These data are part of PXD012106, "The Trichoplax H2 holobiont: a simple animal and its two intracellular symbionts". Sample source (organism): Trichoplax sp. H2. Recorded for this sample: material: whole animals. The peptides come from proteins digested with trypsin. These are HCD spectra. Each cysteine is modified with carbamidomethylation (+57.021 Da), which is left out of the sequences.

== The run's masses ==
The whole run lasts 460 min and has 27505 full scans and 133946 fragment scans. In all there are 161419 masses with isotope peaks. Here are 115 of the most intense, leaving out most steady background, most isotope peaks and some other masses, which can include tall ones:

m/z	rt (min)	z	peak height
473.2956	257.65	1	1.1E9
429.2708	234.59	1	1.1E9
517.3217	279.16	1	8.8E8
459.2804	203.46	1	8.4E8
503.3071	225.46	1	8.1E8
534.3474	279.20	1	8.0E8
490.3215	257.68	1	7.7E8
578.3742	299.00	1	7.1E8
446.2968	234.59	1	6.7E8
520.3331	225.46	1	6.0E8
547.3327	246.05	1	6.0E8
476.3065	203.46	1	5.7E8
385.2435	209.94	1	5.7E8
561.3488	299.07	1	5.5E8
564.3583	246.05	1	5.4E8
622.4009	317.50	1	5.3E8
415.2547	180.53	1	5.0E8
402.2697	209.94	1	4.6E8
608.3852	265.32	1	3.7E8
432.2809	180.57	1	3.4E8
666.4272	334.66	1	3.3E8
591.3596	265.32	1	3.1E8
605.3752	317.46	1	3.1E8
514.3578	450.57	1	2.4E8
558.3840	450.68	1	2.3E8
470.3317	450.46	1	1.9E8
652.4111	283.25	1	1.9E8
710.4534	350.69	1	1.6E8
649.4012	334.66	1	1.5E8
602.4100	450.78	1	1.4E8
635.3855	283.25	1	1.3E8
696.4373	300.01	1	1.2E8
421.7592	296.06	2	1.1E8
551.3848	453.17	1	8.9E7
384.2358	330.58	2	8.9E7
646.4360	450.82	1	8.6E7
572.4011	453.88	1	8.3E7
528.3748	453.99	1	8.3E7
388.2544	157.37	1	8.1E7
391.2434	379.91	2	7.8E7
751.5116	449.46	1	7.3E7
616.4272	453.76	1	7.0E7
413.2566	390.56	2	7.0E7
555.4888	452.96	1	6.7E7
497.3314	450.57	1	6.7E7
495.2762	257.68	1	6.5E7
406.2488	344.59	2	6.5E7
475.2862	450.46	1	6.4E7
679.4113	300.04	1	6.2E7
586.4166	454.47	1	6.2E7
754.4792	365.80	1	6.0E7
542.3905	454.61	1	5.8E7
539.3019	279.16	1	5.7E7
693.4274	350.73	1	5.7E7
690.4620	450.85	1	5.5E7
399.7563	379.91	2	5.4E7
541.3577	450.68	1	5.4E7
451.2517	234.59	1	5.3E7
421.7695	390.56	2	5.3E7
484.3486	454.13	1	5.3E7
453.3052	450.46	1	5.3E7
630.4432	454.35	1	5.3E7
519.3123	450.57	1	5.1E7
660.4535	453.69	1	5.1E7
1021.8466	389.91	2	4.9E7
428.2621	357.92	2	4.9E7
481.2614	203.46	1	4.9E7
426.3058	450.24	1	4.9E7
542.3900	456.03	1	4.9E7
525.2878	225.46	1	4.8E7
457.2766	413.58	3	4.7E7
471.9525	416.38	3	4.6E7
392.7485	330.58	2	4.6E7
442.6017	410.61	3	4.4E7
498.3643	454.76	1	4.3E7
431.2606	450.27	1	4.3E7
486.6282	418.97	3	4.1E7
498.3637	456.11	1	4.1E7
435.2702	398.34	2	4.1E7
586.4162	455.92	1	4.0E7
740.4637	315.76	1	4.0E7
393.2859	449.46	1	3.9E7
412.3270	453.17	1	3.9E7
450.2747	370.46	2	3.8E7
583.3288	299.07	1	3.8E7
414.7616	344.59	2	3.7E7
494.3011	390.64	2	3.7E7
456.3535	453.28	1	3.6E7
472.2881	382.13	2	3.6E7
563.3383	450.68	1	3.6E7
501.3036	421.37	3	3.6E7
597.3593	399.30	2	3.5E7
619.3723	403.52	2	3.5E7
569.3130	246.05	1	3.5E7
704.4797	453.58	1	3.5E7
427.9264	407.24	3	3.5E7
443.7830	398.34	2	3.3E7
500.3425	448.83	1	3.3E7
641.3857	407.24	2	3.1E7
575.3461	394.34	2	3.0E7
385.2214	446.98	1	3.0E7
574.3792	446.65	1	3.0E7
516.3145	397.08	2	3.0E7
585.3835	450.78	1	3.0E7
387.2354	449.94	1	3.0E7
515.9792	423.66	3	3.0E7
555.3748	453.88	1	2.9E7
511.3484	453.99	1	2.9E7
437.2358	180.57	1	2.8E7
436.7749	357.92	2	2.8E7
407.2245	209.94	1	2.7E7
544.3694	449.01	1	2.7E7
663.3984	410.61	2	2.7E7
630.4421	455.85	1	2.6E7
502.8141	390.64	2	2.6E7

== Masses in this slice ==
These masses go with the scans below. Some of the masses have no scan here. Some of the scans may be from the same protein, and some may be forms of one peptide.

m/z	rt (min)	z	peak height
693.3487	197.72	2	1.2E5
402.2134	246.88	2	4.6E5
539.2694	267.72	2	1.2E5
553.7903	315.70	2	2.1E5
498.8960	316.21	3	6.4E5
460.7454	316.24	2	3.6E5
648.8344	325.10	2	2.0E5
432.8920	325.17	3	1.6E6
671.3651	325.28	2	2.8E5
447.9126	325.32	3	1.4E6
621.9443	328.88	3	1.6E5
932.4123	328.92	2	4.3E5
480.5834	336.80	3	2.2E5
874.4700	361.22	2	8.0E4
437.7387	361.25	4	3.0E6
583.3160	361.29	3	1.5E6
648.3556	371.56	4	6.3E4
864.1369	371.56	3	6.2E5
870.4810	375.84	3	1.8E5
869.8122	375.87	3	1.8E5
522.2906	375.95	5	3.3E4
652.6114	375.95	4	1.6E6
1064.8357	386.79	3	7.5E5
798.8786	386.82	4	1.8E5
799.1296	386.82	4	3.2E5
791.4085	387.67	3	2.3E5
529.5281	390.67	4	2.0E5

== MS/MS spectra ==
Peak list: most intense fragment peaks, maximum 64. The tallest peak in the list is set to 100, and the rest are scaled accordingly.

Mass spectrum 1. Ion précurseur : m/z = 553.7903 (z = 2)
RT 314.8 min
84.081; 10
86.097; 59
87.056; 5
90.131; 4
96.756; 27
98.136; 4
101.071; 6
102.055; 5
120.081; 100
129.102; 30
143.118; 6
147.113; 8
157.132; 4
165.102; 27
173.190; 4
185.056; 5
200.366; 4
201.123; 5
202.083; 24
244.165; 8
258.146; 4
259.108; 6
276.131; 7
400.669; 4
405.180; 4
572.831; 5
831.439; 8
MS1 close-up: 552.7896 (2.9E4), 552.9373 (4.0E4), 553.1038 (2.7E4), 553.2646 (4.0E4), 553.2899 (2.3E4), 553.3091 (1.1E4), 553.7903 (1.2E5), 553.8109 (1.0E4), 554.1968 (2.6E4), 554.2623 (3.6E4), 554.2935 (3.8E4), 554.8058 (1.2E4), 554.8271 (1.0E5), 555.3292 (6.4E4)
Sequences that fit:
1. FQELEAIEK (0.60)
Explained peaks:
84.081 Imm-K-NH3
86.097 Imm-L/I
101.071 Imm-Q
102.055 Imm-E
120.081 Imm-F
129.102 y1-H2O
147.113 y1
258.146 y2-H2O
259.108 b2-NH3
276.131 b2
405.180 b3
831.439 b7

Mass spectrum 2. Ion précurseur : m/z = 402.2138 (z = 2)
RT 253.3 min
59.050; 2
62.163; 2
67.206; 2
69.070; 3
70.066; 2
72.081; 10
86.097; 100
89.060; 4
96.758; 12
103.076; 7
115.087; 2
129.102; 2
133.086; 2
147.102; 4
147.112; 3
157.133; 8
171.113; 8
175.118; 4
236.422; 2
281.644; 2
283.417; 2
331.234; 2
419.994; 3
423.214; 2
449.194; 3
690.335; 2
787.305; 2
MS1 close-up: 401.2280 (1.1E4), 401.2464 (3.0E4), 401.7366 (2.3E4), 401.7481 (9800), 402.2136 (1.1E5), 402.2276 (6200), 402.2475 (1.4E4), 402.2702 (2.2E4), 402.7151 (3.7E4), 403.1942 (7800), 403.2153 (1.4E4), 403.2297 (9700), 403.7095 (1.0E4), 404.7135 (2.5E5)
Sequences that fit: no confident match

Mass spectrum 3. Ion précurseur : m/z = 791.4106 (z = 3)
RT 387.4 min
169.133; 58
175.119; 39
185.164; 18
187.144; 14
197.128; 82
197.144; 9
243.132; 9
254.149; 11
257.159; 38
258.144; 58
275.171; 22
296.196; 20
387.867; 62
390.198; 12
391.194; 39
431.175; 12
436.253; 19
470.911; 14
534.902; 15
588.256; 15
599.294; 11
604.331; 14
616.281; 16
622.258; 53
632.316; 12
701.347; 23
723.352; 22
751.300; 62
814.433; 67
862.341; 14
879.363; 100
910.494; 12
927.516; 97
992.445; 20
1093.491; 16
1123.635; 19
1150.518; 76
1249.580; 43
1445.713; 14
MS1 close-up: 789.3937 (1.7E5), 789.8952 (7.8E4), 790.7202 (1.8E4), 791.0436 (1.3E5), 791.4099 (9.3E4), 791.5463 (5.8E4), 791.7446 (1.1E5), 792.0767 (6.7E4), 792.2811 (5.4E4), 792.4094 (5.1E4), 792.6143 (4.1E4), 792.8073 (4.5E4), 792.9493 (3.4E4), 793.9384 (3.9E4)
Sequences that fit:
1. SKNEEILIPVVGTLQECASER (0.99)
Explained peaks:
169.133 internal PV-CO
175.119 y1
197.128 internal PV
243.132 internal EI
258.144 internal VGT
296.196 internal PVV
391.194 y3
431.175 y7-H2O^2
588.256 b5
616.281 y11-H2O^2
622.258 y5
701.347 b6
723.352 y13^2
751.300 y6
814.433 b7
862.341 y7-NH3
879.363 y7
910.494 b8-NH3
927.516 b8
992.445 y8
1093.491 y9
1123.635 b10
1150.518 y10
1249.580 y11
1445.713 y13

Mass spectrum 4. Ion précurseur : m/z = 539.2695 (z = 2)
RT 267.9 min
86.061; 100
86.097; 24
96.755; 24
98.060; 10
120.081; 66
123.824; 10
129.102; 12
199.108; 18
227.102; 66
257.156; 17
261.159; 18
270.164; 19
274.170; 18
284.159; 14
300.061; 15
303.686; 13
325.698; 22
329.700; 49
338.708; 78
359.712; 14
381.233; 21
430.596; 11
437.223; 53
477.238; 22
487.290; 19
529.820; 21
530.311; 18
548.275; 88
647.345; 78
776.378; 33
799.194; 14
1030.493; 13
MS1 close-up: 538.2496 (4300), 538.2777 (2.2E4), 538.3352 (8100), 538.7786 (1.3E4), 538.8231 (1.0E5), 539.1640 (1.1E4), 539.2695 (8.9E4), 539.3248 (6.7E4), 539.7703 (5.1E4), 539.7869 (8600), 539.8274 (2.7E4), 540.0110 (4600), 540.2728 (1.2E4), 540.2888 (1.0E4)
Sequences that fit:
1. FGPEVATNSR (0.99)
Explained peaks:
120.081 Imm-F
437.223 y8^2
477.238 y4
548.275 y5
647.345 y6
776.378 y7

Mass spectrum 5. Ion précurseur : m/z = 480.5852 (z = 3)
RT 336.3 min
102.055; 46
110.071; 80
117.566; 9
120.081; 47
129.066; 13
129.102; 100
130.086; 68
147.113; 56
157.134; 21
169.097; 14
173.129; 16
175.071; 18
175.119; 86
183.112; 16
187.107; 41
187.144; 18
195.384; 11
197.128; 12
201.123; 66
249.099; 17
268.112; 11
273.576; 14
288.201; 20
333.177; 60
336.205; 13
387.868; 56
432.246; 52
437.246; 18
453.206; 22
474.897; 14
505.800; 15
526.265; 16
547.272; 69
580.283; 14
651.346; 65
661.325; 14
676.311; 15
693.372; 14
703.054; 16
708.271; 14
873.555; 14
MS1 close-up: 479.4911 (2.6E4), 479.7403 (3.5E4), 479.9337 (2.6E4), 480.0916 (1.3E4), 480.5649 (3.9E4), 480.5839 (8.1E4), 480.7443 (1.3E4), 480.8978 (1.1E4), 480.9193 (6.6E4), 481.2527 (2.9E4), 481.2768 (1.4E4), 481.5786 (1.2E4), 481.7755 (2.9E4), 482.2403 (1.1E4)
Sequences that fit:
1. VVHTVDIEDVGEK (0.99)
Explained peaks:
102.055 Imm-E
110.071 Imm-H
129.102 y1-H2O
130.086 y1-NH3
147.113 y1
333.177 y3
336.205 b3
432.246 y4
437.246 b4
453.206 internal HTVD
547.272 y5
651.346 b6
676.311 y6

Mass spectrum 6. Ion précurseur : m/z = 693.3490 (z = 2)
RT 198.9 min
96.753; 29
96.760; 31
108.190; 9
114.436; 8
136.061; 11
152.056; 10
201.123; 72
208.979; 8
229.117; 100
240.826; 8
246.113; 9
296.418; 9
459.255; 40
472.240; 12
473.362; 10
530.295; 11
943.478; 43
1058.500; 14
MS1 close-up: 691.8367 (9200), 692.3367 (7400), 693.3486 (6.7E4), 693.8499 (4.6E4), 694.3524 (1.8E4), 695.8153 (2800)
Sequences that fit:
1. VEVDPNTTAPTNK (0.90)
Explained peaks:
201.123 a2
229.117 b2
459.255 y4
472.240 y9^2
530.295 y5
943.478 y9
1058.500 y10

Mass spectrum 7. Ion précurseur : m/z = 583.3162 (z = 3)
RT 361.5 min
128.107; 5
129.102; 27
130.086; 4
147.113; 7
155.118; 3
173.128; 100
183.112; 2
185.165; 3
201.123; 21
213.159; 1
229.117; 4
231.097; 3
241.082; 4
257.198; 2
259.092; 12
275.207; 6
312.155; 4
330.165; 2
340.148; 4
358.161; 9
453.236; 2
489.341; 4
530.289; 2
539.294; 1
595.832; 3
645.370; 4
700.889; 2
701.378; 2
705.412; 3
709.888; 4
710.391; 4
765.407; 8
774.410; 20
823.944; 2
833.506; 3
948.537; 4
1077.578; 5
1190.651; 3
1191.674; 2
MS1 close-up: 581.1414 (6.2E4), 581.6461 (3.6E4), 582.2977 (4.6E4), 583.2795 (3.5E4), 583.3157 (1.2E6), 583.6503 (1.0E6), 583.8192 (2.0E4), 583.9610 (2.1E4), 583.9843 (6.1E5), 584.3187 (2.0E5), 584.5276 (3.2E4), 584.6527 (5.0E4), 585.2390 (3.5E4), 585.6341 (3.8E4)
Sequences that fit:
1. TVEEVIEDKTDTIKK (0.99)
Explained peaks:
129.102 y1-H2O
130.086 y1-NH3
147.113 y1
173.128 a2
183.112 b2-H2O
185.165 internal VI-CO
201.123 b2
213.159 internal VI
229.117 internal VE
231.097 internal EE-CO
241.082 internal EE-H2O
257.198 y2-H2O
259.092 internal EE
275.207 y2
312.155 b3-H2O
330.165 b3
340.148 internal VEE-H2O
358.161 internal VEE
489.341 y4
530.289 y9-H2O^2
539.294 y9^2
595.832 y10^2
645.370 y11^2
700.889 y12-H2O^2
701.378 y12-NH3^2
705.412 y6
709.888 y12^2
710.391 y12^2 iso1
765.407 y13-H2O^2
774.410 y13^2
823.944 y14^2
833.506 y7
948.537 y8
1077.578 y9
1190.651 y10

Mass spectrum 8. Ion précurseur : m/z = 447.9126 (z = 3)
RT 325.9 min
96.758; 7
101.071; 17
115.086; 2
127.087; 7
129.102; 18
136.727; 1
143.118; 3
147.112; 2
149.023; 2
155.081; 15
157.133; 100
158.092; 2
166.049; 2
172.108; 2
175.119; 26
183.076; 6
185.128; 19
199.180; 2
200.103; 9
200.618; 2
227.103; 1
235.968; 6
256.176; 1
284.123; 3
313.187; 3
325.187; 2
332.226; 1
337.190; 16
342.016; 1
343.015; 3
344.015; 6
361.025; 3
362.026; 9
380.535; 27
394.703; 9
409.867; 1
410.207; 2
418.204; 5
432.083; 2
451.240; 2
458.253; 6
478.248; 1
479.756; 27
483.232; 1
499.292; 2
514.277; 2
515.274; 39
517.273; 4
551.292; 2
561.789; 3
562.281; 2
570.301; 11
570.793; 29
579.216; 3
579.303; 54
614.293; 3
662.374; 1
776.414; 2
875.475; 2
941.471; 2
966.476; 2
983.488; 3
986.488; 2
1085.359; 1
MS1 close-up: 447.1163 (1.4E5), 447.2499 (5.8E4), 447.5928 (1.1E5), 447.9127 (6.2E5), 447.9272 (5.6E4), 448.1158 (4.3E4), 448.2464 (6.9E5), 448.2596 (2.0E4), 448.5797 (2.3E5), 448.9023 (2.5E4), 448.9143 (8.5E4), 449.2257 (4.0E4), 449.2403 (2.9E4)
Sequences that fit:
1. AIQAGLDRVNER (0.99)
Explained peaks:
101.071 Imm-Q
157.133 a2
158.092 y1-NH3
172.108 internal QA-CO
175.119 y1
185.128 b2
200.103 internal QA
256.176 internal RV
313.187 b3
337.190 y5^2
394.703 y6^2
418.204 y3
451.240 y7^2
479.756 y8^2
515.274 y9^2
517.273 y4
570.301 y10-H2O^2
570.793 y10-NH3^2
579.303 y10^2
941.471 y8-NH3

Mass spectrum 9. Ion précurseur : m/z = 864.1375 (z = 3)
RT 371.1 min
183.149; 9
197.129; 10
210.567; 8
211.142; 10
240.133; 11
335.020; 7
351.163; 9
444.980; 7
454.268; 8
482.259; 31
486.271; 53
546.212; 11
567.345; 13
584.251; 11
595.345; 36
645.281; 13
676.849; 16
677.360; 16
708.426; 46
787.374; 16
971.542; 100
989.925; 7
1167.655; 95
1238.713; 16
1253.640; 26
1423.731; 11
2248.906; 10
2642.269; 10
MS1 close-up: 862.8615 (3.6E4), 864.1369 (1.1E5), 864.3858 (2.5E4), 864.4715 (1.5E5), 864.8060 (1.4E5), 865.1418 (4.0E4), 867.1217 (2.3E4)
Sequences that fit:
1. (-17.03)-QKEIIITSGGENVAPVPIEEDIKK (0.90)
Explained peaks:
183.149 internal PI-CO
197.129 internal PV
211.142 internal PI
240.133 b2
351.163 b3-H2O
454.268 a4
482.259 b4
486.271 y8^2
567.345 a5
584.251 internal PIEED
595.345 b5
676.849 b13^2
708.426 b6
971.542 y8
1167.655 y10
1238.713 y11
1253.640 b12
1423.731 b14

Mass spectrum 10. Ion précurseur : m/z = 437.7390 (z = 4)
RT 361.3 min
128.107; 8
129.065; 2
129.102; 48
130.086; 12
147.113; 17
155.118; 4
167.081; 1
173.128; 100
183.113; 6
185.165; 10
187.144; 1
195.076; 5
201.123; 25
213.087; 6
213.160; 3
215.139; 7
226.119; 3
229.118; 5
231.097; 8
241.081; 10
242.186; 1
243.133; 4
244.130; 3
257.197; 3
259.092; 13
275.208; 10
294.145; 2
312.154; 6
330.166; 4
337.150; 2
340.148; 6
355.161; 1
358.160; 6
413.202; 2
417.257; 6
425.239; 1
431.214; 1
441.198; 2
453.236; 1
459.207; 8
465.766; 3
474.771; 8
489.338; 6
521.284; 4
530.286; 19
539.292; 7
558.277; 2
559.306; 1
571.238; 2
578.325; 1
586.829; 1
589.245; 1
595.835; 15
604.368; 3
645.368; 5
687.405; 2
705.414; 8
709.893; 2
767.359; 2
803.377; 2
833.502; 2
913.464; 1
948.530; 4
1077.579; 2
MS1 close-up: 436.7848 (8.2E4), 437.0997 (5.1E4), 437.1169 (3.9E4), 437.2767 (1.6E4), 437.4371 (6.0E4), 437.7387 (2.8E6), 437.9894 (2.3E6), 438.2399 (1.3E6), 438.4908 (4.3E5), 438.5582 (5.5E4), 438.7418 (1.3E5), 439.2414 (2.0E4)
Same neutral mass as scan 7, at another charge and at about the same time. The peaks in common include scan 7's y6, y7, y8, y9, y9^2, y10^2, y11^2 and y12^2.
Sequences that fit:
1. TVEEVIEDKTDTIKK (0.99)
Explained peaks:
129.102 y1-H2O
130.086 y1-NH3
147.113 y1
173.128 a2
183.113 b2-H2O
185.165 internal VI-CO
187.144 internal TI-CO
201.123 b2
213.160 internal VI
215.139 internal TI
229.118 internal VE
231.097 internal EE-CO
241.081 internal EE-H2O
242.186 internal IK
243.133 internal IE
244.130 internal DK
257.197 y2-H2O
259.092 internal EE
275.208 y2
312.154 b3-H2O
330.166 b3
340.148 internal VEE-H2O
358.160 internal VEE
417.257 y7^2
431.214 a4
441.198 b4-H2O
459.207 b4
465.766 y8-H2O^2
474.771 y8^2
489.338 y4
530.286 y9-H2O^2
539.292 y9^2
558.277 b5
586.829 y10-H2O^2
595.835 y10^2
604.368 y5
645.368 y11^2
687.405 y6-H2O
705.414 y6
709.893 y12^2
833.502 y7
948.530 y8
1077.579 y9

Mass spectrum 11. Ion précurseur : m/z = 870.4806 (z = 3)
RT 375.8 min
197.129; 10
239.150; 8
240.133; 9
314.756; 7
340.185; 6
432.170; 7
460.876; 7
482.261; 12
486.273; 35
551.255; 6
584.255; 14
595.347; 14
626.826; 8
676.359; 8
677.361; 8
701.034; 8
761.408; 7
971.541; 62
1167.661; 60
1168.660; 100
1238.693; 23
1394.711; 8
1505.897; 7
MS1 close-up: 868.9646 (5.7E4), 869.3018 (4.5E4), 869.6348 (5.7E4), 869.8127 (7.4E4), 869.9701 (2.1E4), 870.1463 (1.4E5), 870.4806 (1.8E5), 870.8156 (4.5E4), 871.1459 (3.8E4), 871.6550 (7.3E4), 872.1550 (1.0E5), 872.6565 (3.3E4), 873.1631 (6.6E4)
Sequences that fit:
1. QKEIIITSGGENVAPVPIEEDIKK as its M+2 isotope (0.60)
Explained peaks:
197.129 internal PV
239.150 b2-H2O
240.133 b2-NH3
340.185 internal PIE
482.261 b4-NH3
486.273 y8^2
584.255 internal PIEED
595.347 b5-NH3
626.826 b12-H2O^2
676.359 b13-H2O^2
761.408 y6
971.541 y8
1167.661 y10
1168.660 y10 iso1
1238.693 y11

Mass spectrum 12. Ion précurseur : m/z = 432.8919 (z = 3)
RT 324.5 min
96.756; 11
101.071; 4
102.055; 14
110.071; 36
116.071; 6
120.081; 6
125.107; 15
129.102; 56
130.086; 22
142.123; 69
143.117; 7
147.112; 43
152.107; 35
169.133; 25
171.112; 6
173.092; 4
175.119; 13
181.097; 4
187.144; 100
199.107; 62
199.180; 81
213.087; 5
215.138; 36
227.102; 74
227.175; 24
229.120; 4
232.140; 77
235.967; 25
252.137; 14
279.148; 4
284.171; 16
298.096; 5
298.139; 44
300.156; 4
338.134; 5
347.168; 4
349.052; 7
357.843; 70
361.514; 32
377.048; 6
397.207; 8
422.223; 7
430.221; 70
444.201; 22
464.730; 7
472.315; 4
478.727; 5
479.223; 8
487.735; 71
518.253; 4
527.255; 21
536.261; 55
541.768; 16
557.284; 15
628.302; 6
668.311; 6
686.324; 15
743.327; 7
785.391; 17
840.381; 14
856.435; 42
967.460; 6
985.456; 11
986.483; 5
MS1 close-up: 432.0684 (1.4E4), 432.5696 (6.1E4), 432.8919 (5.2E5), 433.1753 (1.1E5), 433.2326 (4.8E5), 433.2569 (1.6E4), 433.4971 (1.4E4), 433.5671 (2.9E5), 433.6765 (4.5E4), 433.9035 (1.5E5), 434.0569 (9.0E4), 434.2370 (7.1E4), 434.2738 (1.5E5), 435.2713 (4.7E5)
Sequences that fit:
1. LTPEAVEICHK (0.99)
Explained peaks:
102.055 Imm-E
110.071 Imm-H
129.102 y1-H2O
130.086 y1-NH3
147.112 y1
187.144 a2
215.138 b2
279.148 y4^2
284.171 y2
298.139 internal PEA
300.156 internal EAV
361.514 y9^3
397.207 internal PEAV
444.201 y3
541.768 y9^2
557.284 y4
668.311 y5-H2O
686.324 y5
785.391 y6
856.435 y7
967.460 y8-H2O

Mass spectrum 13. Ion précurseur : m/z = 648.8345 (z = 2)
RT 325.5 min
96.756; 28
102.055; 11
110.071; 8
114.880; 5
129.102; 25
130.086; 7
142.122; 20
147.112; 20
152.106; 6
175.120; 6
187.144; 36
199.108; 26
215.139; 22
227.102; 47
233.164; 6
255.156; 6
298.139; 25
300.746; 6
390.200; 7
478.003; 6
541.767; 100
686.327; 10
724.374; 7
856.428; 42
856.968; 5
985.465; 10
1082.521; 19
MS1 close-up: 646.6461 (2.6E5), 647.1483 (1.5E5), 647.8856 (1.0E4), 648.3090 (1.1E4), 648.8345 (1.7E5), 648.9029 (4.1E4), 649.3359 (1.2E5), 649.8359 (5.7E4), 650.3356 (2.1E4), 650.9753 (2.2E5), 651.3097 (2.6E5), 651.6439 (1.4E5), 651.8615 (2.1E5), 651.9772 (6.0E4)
Same neutral mass as scan 12, at another charge. Recurring here: scan 12's b2, y1, y5, y7 and y9^2.
Sequences that fit:
1. LTPEAVEICHK (0.99)
Explained peaks:
102.055 Imm-E
110.071 Imm-H
129.102 y1-H2O
130.086 y1-NH3
147.112 y1
187.144 a2
199.108 internal TP
215.139 b2
227.102 internal PE
298.139 internal PEA
541.767 y9^2
686.327 y5
856.428 y7
985.465 y8
1082.521 y9

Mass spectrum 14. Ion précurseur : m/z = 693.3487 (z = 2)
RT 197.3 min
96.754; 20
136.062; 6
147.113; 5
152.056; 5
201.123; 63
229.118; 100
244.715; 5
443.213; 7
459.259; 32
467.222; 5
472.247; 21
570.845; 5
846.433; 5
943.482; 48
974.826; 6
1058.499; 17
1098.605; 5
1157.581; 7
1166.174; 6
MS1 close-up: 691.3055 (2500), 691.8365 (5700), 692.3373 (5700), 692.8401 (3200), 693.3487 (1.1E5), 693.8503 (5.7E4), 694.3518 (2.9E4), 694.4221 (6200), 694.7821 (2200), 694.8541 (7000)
The same precursor as scan 6, but 2 min earlier. Shared peaks include scan 6's b2, y4, y9, y9^2 and y10.
Sequences that fit:
1. VEVDPNTTAPTNK (0.99)
Explained peaks:
147.113 y1
201.123 a2
229.118 b2
443.213 b4
459.259 y4
472.247 y9^2
846.433 y8
943.482 y9
1058.499 y10
1157.581 y11

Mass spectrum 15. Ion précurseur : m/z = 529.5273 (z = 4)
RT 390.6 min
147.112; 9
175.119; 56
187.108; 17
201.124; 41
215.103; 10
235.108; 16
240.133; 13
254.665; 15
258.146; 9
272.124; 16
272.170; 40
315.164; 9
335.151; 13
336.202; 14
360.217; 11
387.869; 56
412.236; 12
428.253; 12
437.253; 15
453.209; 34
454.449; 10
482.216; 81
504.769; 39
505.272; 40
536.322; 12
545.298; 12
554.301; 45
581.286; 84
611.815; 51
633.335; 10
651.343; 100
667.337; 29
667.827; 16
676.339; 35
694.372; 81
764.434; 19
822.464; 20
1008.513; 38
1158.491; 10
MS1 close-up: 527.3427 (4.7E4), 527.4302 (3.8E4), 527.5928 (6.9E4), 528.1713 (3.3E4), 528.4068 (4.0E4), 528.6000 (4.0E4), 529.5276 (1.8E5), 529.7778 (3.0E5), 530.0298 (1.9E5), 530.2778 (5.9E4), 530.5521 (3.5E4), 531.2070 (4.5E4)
Compared with scan 5, this peptide measures about 675.35 Da heavier. Shared peaks include that scan's b3, b4 and b6. Moved by the same mass: scan 5's y1 to 822.464 (y6 here).
Sequences that fit:
1. VVHTVDIEDVGEKLVFCR (0.99)
Explained peaks:
175.119 y1
187.108 internal VD-CO
201.124 internal TV
215.103 internal VD
240.133 internal EK-H2O
258.146 internal EK
272.124 internal DVG
315.164 internal GEK
335.151 y2
336.202 b3
428.253 internal GEKL
437.253 b4
453.209 internal HTVD
482.216 y3
504.769 y8^2
505.272 y8^2 iso1
536.322 b5
545.298 b15^3
554.301 y9^2
581.286 y4
611.815 y10^2
633.335 b6-H2O
651.343 b6
667.337 y11-H2O^2
667.827 y11-NH3^2
676.339 y11^2
694.372 y5
764.434 b7
822.464 y6
1008.513 b9

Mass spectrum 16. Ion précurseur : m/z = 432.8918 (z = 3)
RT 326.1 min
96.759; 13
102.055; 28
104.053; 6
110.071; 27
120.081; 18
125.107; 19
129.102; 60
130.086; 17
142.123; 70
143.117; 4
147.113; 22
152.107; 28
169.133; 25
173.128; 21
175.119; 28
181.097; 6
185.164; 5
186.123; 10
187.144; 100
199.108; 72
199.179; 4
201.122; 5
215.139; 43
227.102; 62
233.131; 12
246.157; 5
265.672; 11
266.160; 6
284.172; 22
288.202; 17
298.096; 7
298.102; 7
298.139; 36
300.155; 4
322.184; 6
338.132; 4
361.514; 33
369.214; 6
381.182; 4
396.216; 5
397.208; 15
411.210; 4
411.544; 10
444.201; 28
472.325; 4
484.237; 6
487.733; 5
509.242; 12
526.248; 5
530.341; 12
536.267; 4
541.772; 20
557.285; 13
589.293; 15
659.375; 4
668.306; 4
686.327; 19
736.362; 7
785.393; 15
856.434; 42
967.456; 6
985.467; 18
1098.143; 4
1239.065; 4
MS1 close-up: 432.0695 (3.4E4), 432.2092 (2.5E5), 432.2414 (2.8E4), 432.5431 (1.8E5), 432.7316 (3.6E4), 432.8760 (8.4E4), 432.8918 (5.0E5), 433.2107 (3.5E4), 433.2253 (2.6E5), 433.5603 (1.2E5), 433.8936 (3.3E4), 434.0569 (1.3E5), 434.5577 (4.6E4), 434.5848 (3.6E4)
The same precursor as scan 12, but 2 min later. The peaks in common include that scan's y2, y3, y4, y5, y6, y7, y9^2 and y9^3.
Sequences that fit:
1. LTPEAVEICHK (0.99)
Explained peaks:
102.055 Imm-E
110.071 Imm-H
129.102 y1-H2O
130.086 y1-NH3
147.113 y1
187.144 a2
215.139 b2
266.160 y2-H2O
284.172 y2
298.139 internal PEA
300.155 internal EAV
361.514 y9^3
397.208 internal PEAV
444.201 y3
484.237 y8-H2O^2
526.248 internal PEAVE
541.772 y9^2
557.285 y4
686.327 y5
785.393 y6
856.434 y7
967.456 y8-H2O
985.467 y8

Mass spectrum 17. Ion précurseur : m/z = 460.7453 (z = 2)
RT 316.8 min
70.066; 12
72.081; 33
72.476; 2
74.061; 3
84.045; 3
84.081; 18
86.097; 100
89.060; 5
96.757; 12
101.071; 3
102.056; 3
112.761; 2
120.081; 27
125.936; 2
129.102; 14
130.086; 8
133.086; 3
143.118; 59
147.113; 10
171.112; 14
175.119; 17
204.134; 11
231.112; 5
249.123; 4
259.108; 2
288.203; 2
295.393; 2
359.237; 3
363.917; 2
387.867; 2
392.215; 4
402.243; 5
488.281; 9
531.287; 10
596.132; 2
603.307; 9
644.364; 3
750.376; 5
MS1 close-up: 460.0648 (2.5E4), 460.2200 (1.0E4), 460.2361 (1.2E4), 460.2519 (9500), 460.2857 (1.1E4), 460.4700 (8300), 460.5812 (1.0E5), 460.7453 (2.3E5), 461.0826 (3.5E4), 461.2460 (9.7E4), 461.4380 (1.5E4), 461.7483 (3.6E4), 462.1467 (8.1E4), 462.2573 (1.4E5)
Sequences that fit:
1. AVFDEAIR (0.99)
Explained peaks:
72.081 Imm-V
84.045 Imm-E-H2O
86.097 Imm-L/I
102.056 Imm-E
120.081 Imm-F
143.118 a2
171.112 b2
175.119 y1
288.203 y2
359.237 y3
488.281 y4
603.307 y5
750.376 y6

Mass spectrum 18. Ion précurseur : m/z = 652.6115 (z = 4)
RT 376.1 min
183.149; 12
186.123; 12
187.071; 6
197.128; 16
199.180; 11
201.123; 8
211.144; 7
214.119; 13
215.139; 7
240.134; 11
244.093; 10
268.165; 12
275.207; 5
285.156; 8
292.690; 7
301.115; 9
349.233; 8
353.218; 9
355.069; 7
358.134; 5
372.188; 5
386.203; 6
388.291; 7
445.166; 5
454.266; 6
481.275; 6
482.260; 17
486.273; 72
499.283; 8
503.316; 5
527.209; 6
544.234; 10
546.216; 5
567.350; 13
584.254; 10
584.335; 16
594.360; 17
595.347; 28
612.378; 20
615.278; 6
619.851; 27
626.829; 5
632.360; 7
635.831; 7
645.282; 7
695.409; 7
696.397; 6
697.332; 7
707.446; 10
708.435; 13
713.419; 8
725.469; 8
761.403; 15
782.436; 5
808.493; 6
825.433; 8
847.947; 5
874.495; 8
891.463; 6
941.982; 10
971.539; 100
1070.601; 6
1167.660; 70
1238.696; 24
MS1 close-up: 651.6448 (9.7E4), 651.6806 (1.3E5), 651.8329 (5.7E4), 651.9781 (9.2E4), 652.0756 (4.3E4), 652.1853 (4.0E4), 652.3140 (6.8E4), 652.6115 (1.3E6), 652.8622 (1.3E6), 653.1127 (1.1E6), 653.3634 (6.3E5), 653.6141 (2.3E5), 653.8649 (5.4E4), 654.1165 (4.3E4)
Compared with scan 9, the neutral mass is about 17.03 Da heavier. Shared peaks include scan 9's y8, y8^2, y10 and y11. Shifted by that mass: scan 9's b4 to 499.283, b5 to 612.378.
Sequences that fit:
1. QKEIIITSGGENVAPVPIEEDIKK (0.99)
Explained peaks:
183.149 internal PI-CO
186.123 internal NV-CO
187.071 internal GE
197.128 internal PV
211.144 internal PI
214.119 internal NV
215.139 internal IT
240.134 b2-NH3
244.093 internal EN
268.165 internal VAP
275.207 y2
285.156 internal NVA
301.115 internal GEN
358.134 internal GGEN
386.203 b3
388.291 y3
481.275 b4-H2O
482.260 b4-NH3
486.273 y8^2
499.283 b4
503.316 y4
584.254 internal PIEED
584.335 y10^2
594.360 b5-H2O
595.347 b5-NH3
612.378 b5
619.851 y11^2
626.829 b12-H2O^2
632.360 y5
635.831 b12^2
707.446 b6-H2O
708.435 b6-NH3
761.403 y6
808.493 b7-H2O
847.947 y16^2
874.495 y7
891.463 y17^2
941.982 y18^2
971.539 y8
1070.601 y9
1167.660 y10
1238.696 y11

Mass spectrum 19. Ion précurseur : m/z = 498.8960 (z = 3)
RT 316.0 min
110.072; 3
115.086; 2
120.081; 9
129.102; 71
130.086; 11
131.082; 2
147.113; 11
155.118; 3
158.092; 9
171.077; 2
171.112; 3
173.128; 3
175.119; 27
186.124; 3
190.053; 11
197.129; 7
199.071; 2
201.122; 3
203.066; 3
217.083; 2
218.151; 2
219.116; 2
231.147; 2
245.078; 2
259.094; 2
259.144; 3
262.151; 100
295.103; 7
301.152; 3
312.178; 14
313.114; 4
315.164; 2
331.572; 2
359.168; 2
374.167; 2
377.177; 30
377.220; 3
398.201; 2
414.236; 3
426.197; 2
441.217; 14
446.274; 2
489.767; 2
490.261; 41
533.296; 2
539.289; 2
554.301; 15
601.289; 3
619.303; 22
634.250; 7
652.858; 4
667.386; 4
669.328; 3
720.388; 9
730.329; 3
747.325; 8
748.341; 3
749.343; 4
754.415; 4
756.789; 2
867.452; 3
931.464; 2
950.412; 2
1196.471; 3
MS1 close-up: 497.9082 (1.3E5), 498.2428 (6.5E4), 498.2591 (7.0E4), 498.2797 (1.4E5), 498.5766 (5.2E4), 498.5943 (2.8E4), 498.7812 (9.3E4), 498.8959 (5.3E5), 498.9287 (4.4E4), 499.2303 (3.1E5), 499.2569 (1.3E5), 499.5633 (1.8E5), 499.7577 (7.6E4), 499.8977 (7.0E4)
Sequences that fit:
1. LGKDMSDEELDSR (0.99)
Explained peaks:
158.092 y1-NH3
171.112 b2
175.119 y1
186.124 internal GK
203.066 internal SD
217.083 internal DE-CO
245.078 internal DE
259.094 internal EE
262.151 y2
301.152 y5-H2O^2
359.168 y3-H2O
374.167 b7^2
377.177 y3
414.236 b4
490.261 y4
601.289 y5-H2O
619.303 y5
730.329 y6-H2O
748.341 y6
950.412 y8
1196.471 y10

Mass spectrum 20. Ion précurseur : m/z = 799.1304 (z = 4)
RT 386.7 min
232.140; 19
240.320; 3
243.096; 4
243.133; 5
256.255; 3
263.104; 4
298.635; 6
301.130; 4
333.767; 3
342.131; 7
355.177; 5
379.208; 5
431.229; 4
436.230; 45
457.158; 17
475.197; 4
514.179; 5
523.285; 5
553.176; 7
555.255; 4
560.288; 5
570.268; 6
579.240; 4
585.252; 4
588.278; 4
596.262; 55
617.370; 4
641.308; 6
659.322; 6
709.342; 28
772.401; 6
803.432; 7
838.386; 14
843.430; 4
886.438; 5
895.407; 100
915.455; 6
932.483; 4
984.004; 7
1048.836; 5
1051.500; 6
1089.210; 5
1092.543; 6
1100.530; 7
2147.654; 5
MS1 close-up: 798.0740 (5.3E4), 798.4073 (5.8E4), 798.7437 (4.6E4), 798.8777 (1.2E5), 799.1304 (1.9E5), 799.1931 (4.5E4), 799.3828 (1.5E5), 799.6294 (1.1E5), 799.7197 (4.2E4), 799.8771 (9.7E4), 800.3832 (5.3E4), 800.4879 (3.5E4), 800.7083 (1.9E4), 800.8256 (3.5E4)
Sequences that fit:
1. LGSCGIAIGGLDSKIDQPDEDGVGELCGFGR as its M+1 isotope (0.90)
Explained peaks:
232.140 y2
243.133 internal EL
298.635 y5^2
342.131 internal PDE
355.177 y6^2
379.208 y3
436.230 y4
457.158 internal PDED
475.197 b5
514.179 internal PDEDG
560.288 a6
570.268 b6-H2O
579.240 y5-NH3
588.278 b6
596.262 y5
641.308 b7-H2O
659.322 b7
709.342 y6
772.401 b8
838.386 y7
843.430 b17^2
886.438 b10
895.407 y8
1051.500 y10

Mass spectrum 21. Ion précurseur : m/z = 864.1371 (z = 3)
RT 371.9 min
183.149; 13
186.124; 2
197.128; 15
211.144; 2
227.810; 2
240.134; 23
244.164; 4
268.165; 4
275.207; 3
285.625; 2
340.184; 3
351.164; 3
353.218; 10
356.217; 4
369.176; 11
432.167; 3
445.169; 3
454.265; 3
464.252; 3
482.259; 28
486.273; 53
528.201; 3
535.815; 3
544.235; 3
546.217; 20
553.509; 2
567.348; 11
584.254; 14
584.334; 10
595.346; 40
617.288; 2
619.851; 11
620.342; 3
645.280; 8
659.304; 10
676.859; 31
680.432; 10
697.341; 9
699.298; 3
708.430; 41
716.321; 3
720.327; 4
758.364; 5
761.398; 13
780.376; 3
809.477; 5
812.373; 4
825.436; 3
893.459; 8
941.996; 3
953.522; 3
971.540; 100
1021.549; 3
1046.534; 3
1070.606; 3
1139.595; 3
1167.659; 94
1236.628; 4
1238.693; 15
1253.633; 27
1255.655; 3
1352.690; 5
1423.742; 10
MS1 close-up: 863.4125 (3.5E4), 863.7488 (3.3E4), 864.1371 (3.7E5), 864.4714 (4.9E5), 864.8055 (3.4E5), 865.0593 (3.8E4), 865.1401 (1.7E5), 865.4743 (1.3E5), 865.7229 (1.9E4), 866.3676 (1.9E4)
The same precursor as scan 9. Shared peaks include that scan's b6, b12, b13^2, b14, y8, y8^2, y10 and y11.
Sequences that fit:
1. (-17.03)-QKEIIITSGGENVAPVPIEEDIKK (0.99)
Explained peaks:
183.149 internal PI-CO
197.128 internal PV
211.144 internal PI
240.134 b2
268.165 internal VAP
275.207 y2
340.184 internal PIE
351.164 b3-H2O
356.217 internal EII
369.176 b3
454.265 a4
464.252 b4-H2O
482.259 b4
486.273 y8^2
535.815 y9^2
567.348 a5
584.254 internal PIEED
584.334 y10^2
595.346 b5
619.851 y11^2
676.859 b13^2
680.432 a6
697.341 internal PIEEDI
708.430 b6
761.398 y6
809.477 b7
941.996 y18^2
953.522 b9
971.540 y8
1070.606 y9
1139.595 b11
1167.659 y10
1238.693 y11
1253.633 b12
1352.690 b13
1423.742 b14

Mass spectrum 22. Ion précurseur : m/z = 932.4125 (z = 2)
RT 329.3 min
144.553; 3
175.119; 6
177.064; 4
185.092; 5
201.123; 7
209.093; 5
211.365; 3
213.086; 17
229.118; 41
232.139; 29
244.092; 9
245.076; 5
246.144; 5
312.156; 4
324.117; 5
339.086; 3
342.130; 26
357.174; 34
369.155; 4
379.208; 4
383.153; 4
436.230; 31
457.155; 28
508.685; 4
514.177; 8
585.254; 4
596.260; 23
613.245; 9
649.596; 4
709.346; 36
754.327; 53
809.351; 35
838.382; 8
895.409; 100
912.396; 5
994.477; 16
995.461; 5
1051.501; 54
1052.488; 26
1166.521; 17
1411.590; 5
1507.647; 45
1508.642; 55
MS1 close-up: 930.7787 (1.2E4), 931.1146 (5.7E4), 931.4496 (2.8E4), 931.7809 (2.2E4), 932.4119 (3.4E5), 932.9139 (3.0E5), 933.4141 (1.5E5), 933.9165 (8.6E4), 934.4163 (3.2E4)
Sequences that fit:
1. IDQPDEDGVGELCGFGR (0.99)
Explained peaks:
175.119 y1
185.092 internal PD-CO
201.123 a2
213.086 internal PD
229.118 b2
232.139 y2
244.092 internal DQ
245.076 internal DE
324.117 internal PDE-H2O
342.130 internal PDE
357.174 b3
379.208 y3
436.230 y4
457.155 internal PDED
514.177 internal PDEDG
596.260 y5
613.245 internal PDEDGV
709.346 y6
754.327 y14^2
809.351 y15-H2O^2
838.382 y7
895.409 y8
994.477 y9
1051.501 y10
1166.521 y11
1507.647 y14
1508.642 y14 iso1

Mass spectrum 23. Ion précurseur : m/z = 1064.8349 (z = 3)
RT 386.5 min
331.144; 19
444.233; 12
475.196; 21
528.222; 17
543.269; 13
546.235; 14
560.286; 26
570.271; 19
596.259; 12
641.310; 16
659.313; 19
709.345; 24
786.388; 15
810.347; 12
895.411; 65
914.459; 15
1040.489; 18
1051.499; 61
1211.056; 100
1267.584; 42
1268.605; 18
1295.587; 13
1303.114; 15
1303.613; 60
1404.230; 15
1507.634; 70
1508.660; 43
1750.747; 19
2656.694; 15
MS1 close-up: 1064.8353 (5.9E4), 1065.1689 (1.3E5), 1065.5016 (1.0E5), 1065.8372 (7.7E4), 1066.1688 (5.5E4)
Against scan 22, this peptide measures about 1328.67 Da heavier. Shared peaks include that scan's y5, y6, y8, y10 and y14.
Sequences that fit:
1. LGSCGIAIGGLDSKIDQPDEDGVGELCGFGR (0.90)
Explained peaks:
331.144 internal CGI
475.196 b5
570.271 b6-H2O
596.259 y5
641.310 b7-H2O
659.313 b7
709.345 y6
895.411 y8
1051.499 y10
1211.056 y23^2
1267.584 y24^2
1295.587 y12
1303.114 y25^2
1507.634 y14
1750.747 y16

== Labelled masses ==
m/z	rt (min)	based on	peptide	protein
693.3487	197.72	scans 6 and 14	VEVDPNTTAPTNK	long-chain-fatty-acid--CoA ligase (B3RRR3)
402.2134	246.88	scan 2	unassigned	-
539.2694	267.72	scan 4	FGPEVATNSR	alpha-glucosidase (B3RWC1)
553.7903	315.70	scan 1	FQELEAIEK (uncertain)	Armadillo repeat-containing protein 4 (B3RRF6), if the peptide is right
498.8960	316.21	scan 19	LGKDMSDEELDSR	long-chain-fatty-acid--CoA ligase (B3RRR3)
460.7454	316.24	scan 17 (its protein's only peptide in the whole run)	AVFDEAIR	Rac1 protein (B3RJ81) (rests on one peptide)
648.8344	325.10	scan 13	LTPEAVEICHK	long-chain-fatty-acid--CoA ligase (B3RRR3)
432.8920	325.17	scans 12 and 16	LTPEAVEICHK	long-chain-fatty-acid--CoA ligase (B3RRR3)
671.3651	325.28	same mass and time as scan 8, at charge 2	AIQAGLDRVNER	long-chain-fatty-acid--CoA ligase (B3RRR3)
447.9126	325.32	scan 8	AIQAGLDRVNER	long-chain-fatty-acid--CoA ligase (B3RRR3)
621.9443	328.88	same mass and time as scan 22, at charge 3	IDQPDEDGVGELCGFGR	long-chain-fatty-acid--CoA ligase (B3RRR3)
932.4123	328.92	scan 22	IDQPDEDGVGELCGFGR	long-chain-fatty-acid--CoA ligase (B3RRR3)
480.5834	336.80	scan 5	VVHTVDIEDVGEK	TRIADDRAFT_21706
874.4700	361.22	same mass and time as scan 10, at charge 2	TVEEVIEDKTDTIKK	long-chain-fatty-acid--CoA ligase (B3RRR3)
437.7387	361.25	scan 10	TVEEVIEDKTDTIKK	long-chain-fatty-acid--CoA ligase (B3RRR3)
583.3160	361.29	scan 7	TVEEVIEDKTDTIKK	long-chain-fatty-acid--CoA ligase (B3RRR3)
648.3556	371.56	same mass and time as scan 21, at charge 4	(-17.03)-QKEIIITSGGENVAPVPIEEDIKK	long-chain-fatty-acid--CoA ligase (B3RRR3)
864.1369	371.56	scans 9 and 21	(-17.03)-QKEIIITSGGENVAPVPIEEDIKK	long-chain-fatty-acid--CoA ligase (B3RRR3)
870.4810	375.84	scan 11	QKEIIITSGGENVAPVPIEEDIKK as its M+2 isotope (uncertain)	long-chain-fatty-acid--CoA ligase (B3RRR3), if the peptide is right
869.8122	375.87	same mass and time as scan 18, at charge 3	QKEIIITSGGENVAPVPIEEDIKK	long-chain-fatty-acid--CoA ligase (B3RRR3)
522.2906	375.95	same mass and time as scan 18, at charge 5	QKEIIITSGGENVAPVPIEEDIKK	long-chain-fatty-acid--CoA ligase (B3RRR3)
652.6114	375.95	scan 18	QKEIIITSGGENVAPVPIEEDIKK	long-chain-fatty-acid--CoA ligase (B3RRR3)
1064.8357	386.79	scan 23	LGSCGIAIGGLDSKIDQPDEDGVGELCGFGR	long-chain-fatty-acid--CoA ligase (B3RRR3)
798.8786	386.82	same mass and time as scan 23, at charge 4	LGSCGIAIGGLDSKIDQPDEDGVGELCGFGR	long-chain-fatty-acid--CoA ligase (B3RRR3)
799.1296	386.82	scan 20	LGSCGIAIGGLDSKIDQPDEDGVGELCGFGR as its M+1 isotope	long-chain-fatty-acid--CoA ligase (B3RRR3)
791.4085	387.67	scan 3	SKNEEILIPVVGTLQECASER	Armadillo repeat-containing protein 4 (B3RRF6)
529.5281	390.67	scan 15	VVHTVDIEDVGEKLVFCR	TRIADDRAFT_21706

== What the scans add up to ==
- Scans 5 and 15: 2 peptides of CDGSH iron-sulfur domain-containing protein 2 homolog (TRIADDRAFT_21706, B3RML8, Trichoplax adhaerens). These scans cover residues 88-105 of its 140 residues.
- Scans 6, 7, 8, 9, 10, 12, 13, 14, 16, 18, 19, 20, 21, 22 and 23: 8 peptides of long-chain-fatty-acid--CoA ligase (TRIADDRAFT_49993, B3RRR3, Trichoplax adhaerens). These scans cover residues 127-139, 365-395, 438-461, 487-510 and 517-543 of its 594 residues. Scan 11 may belong here too.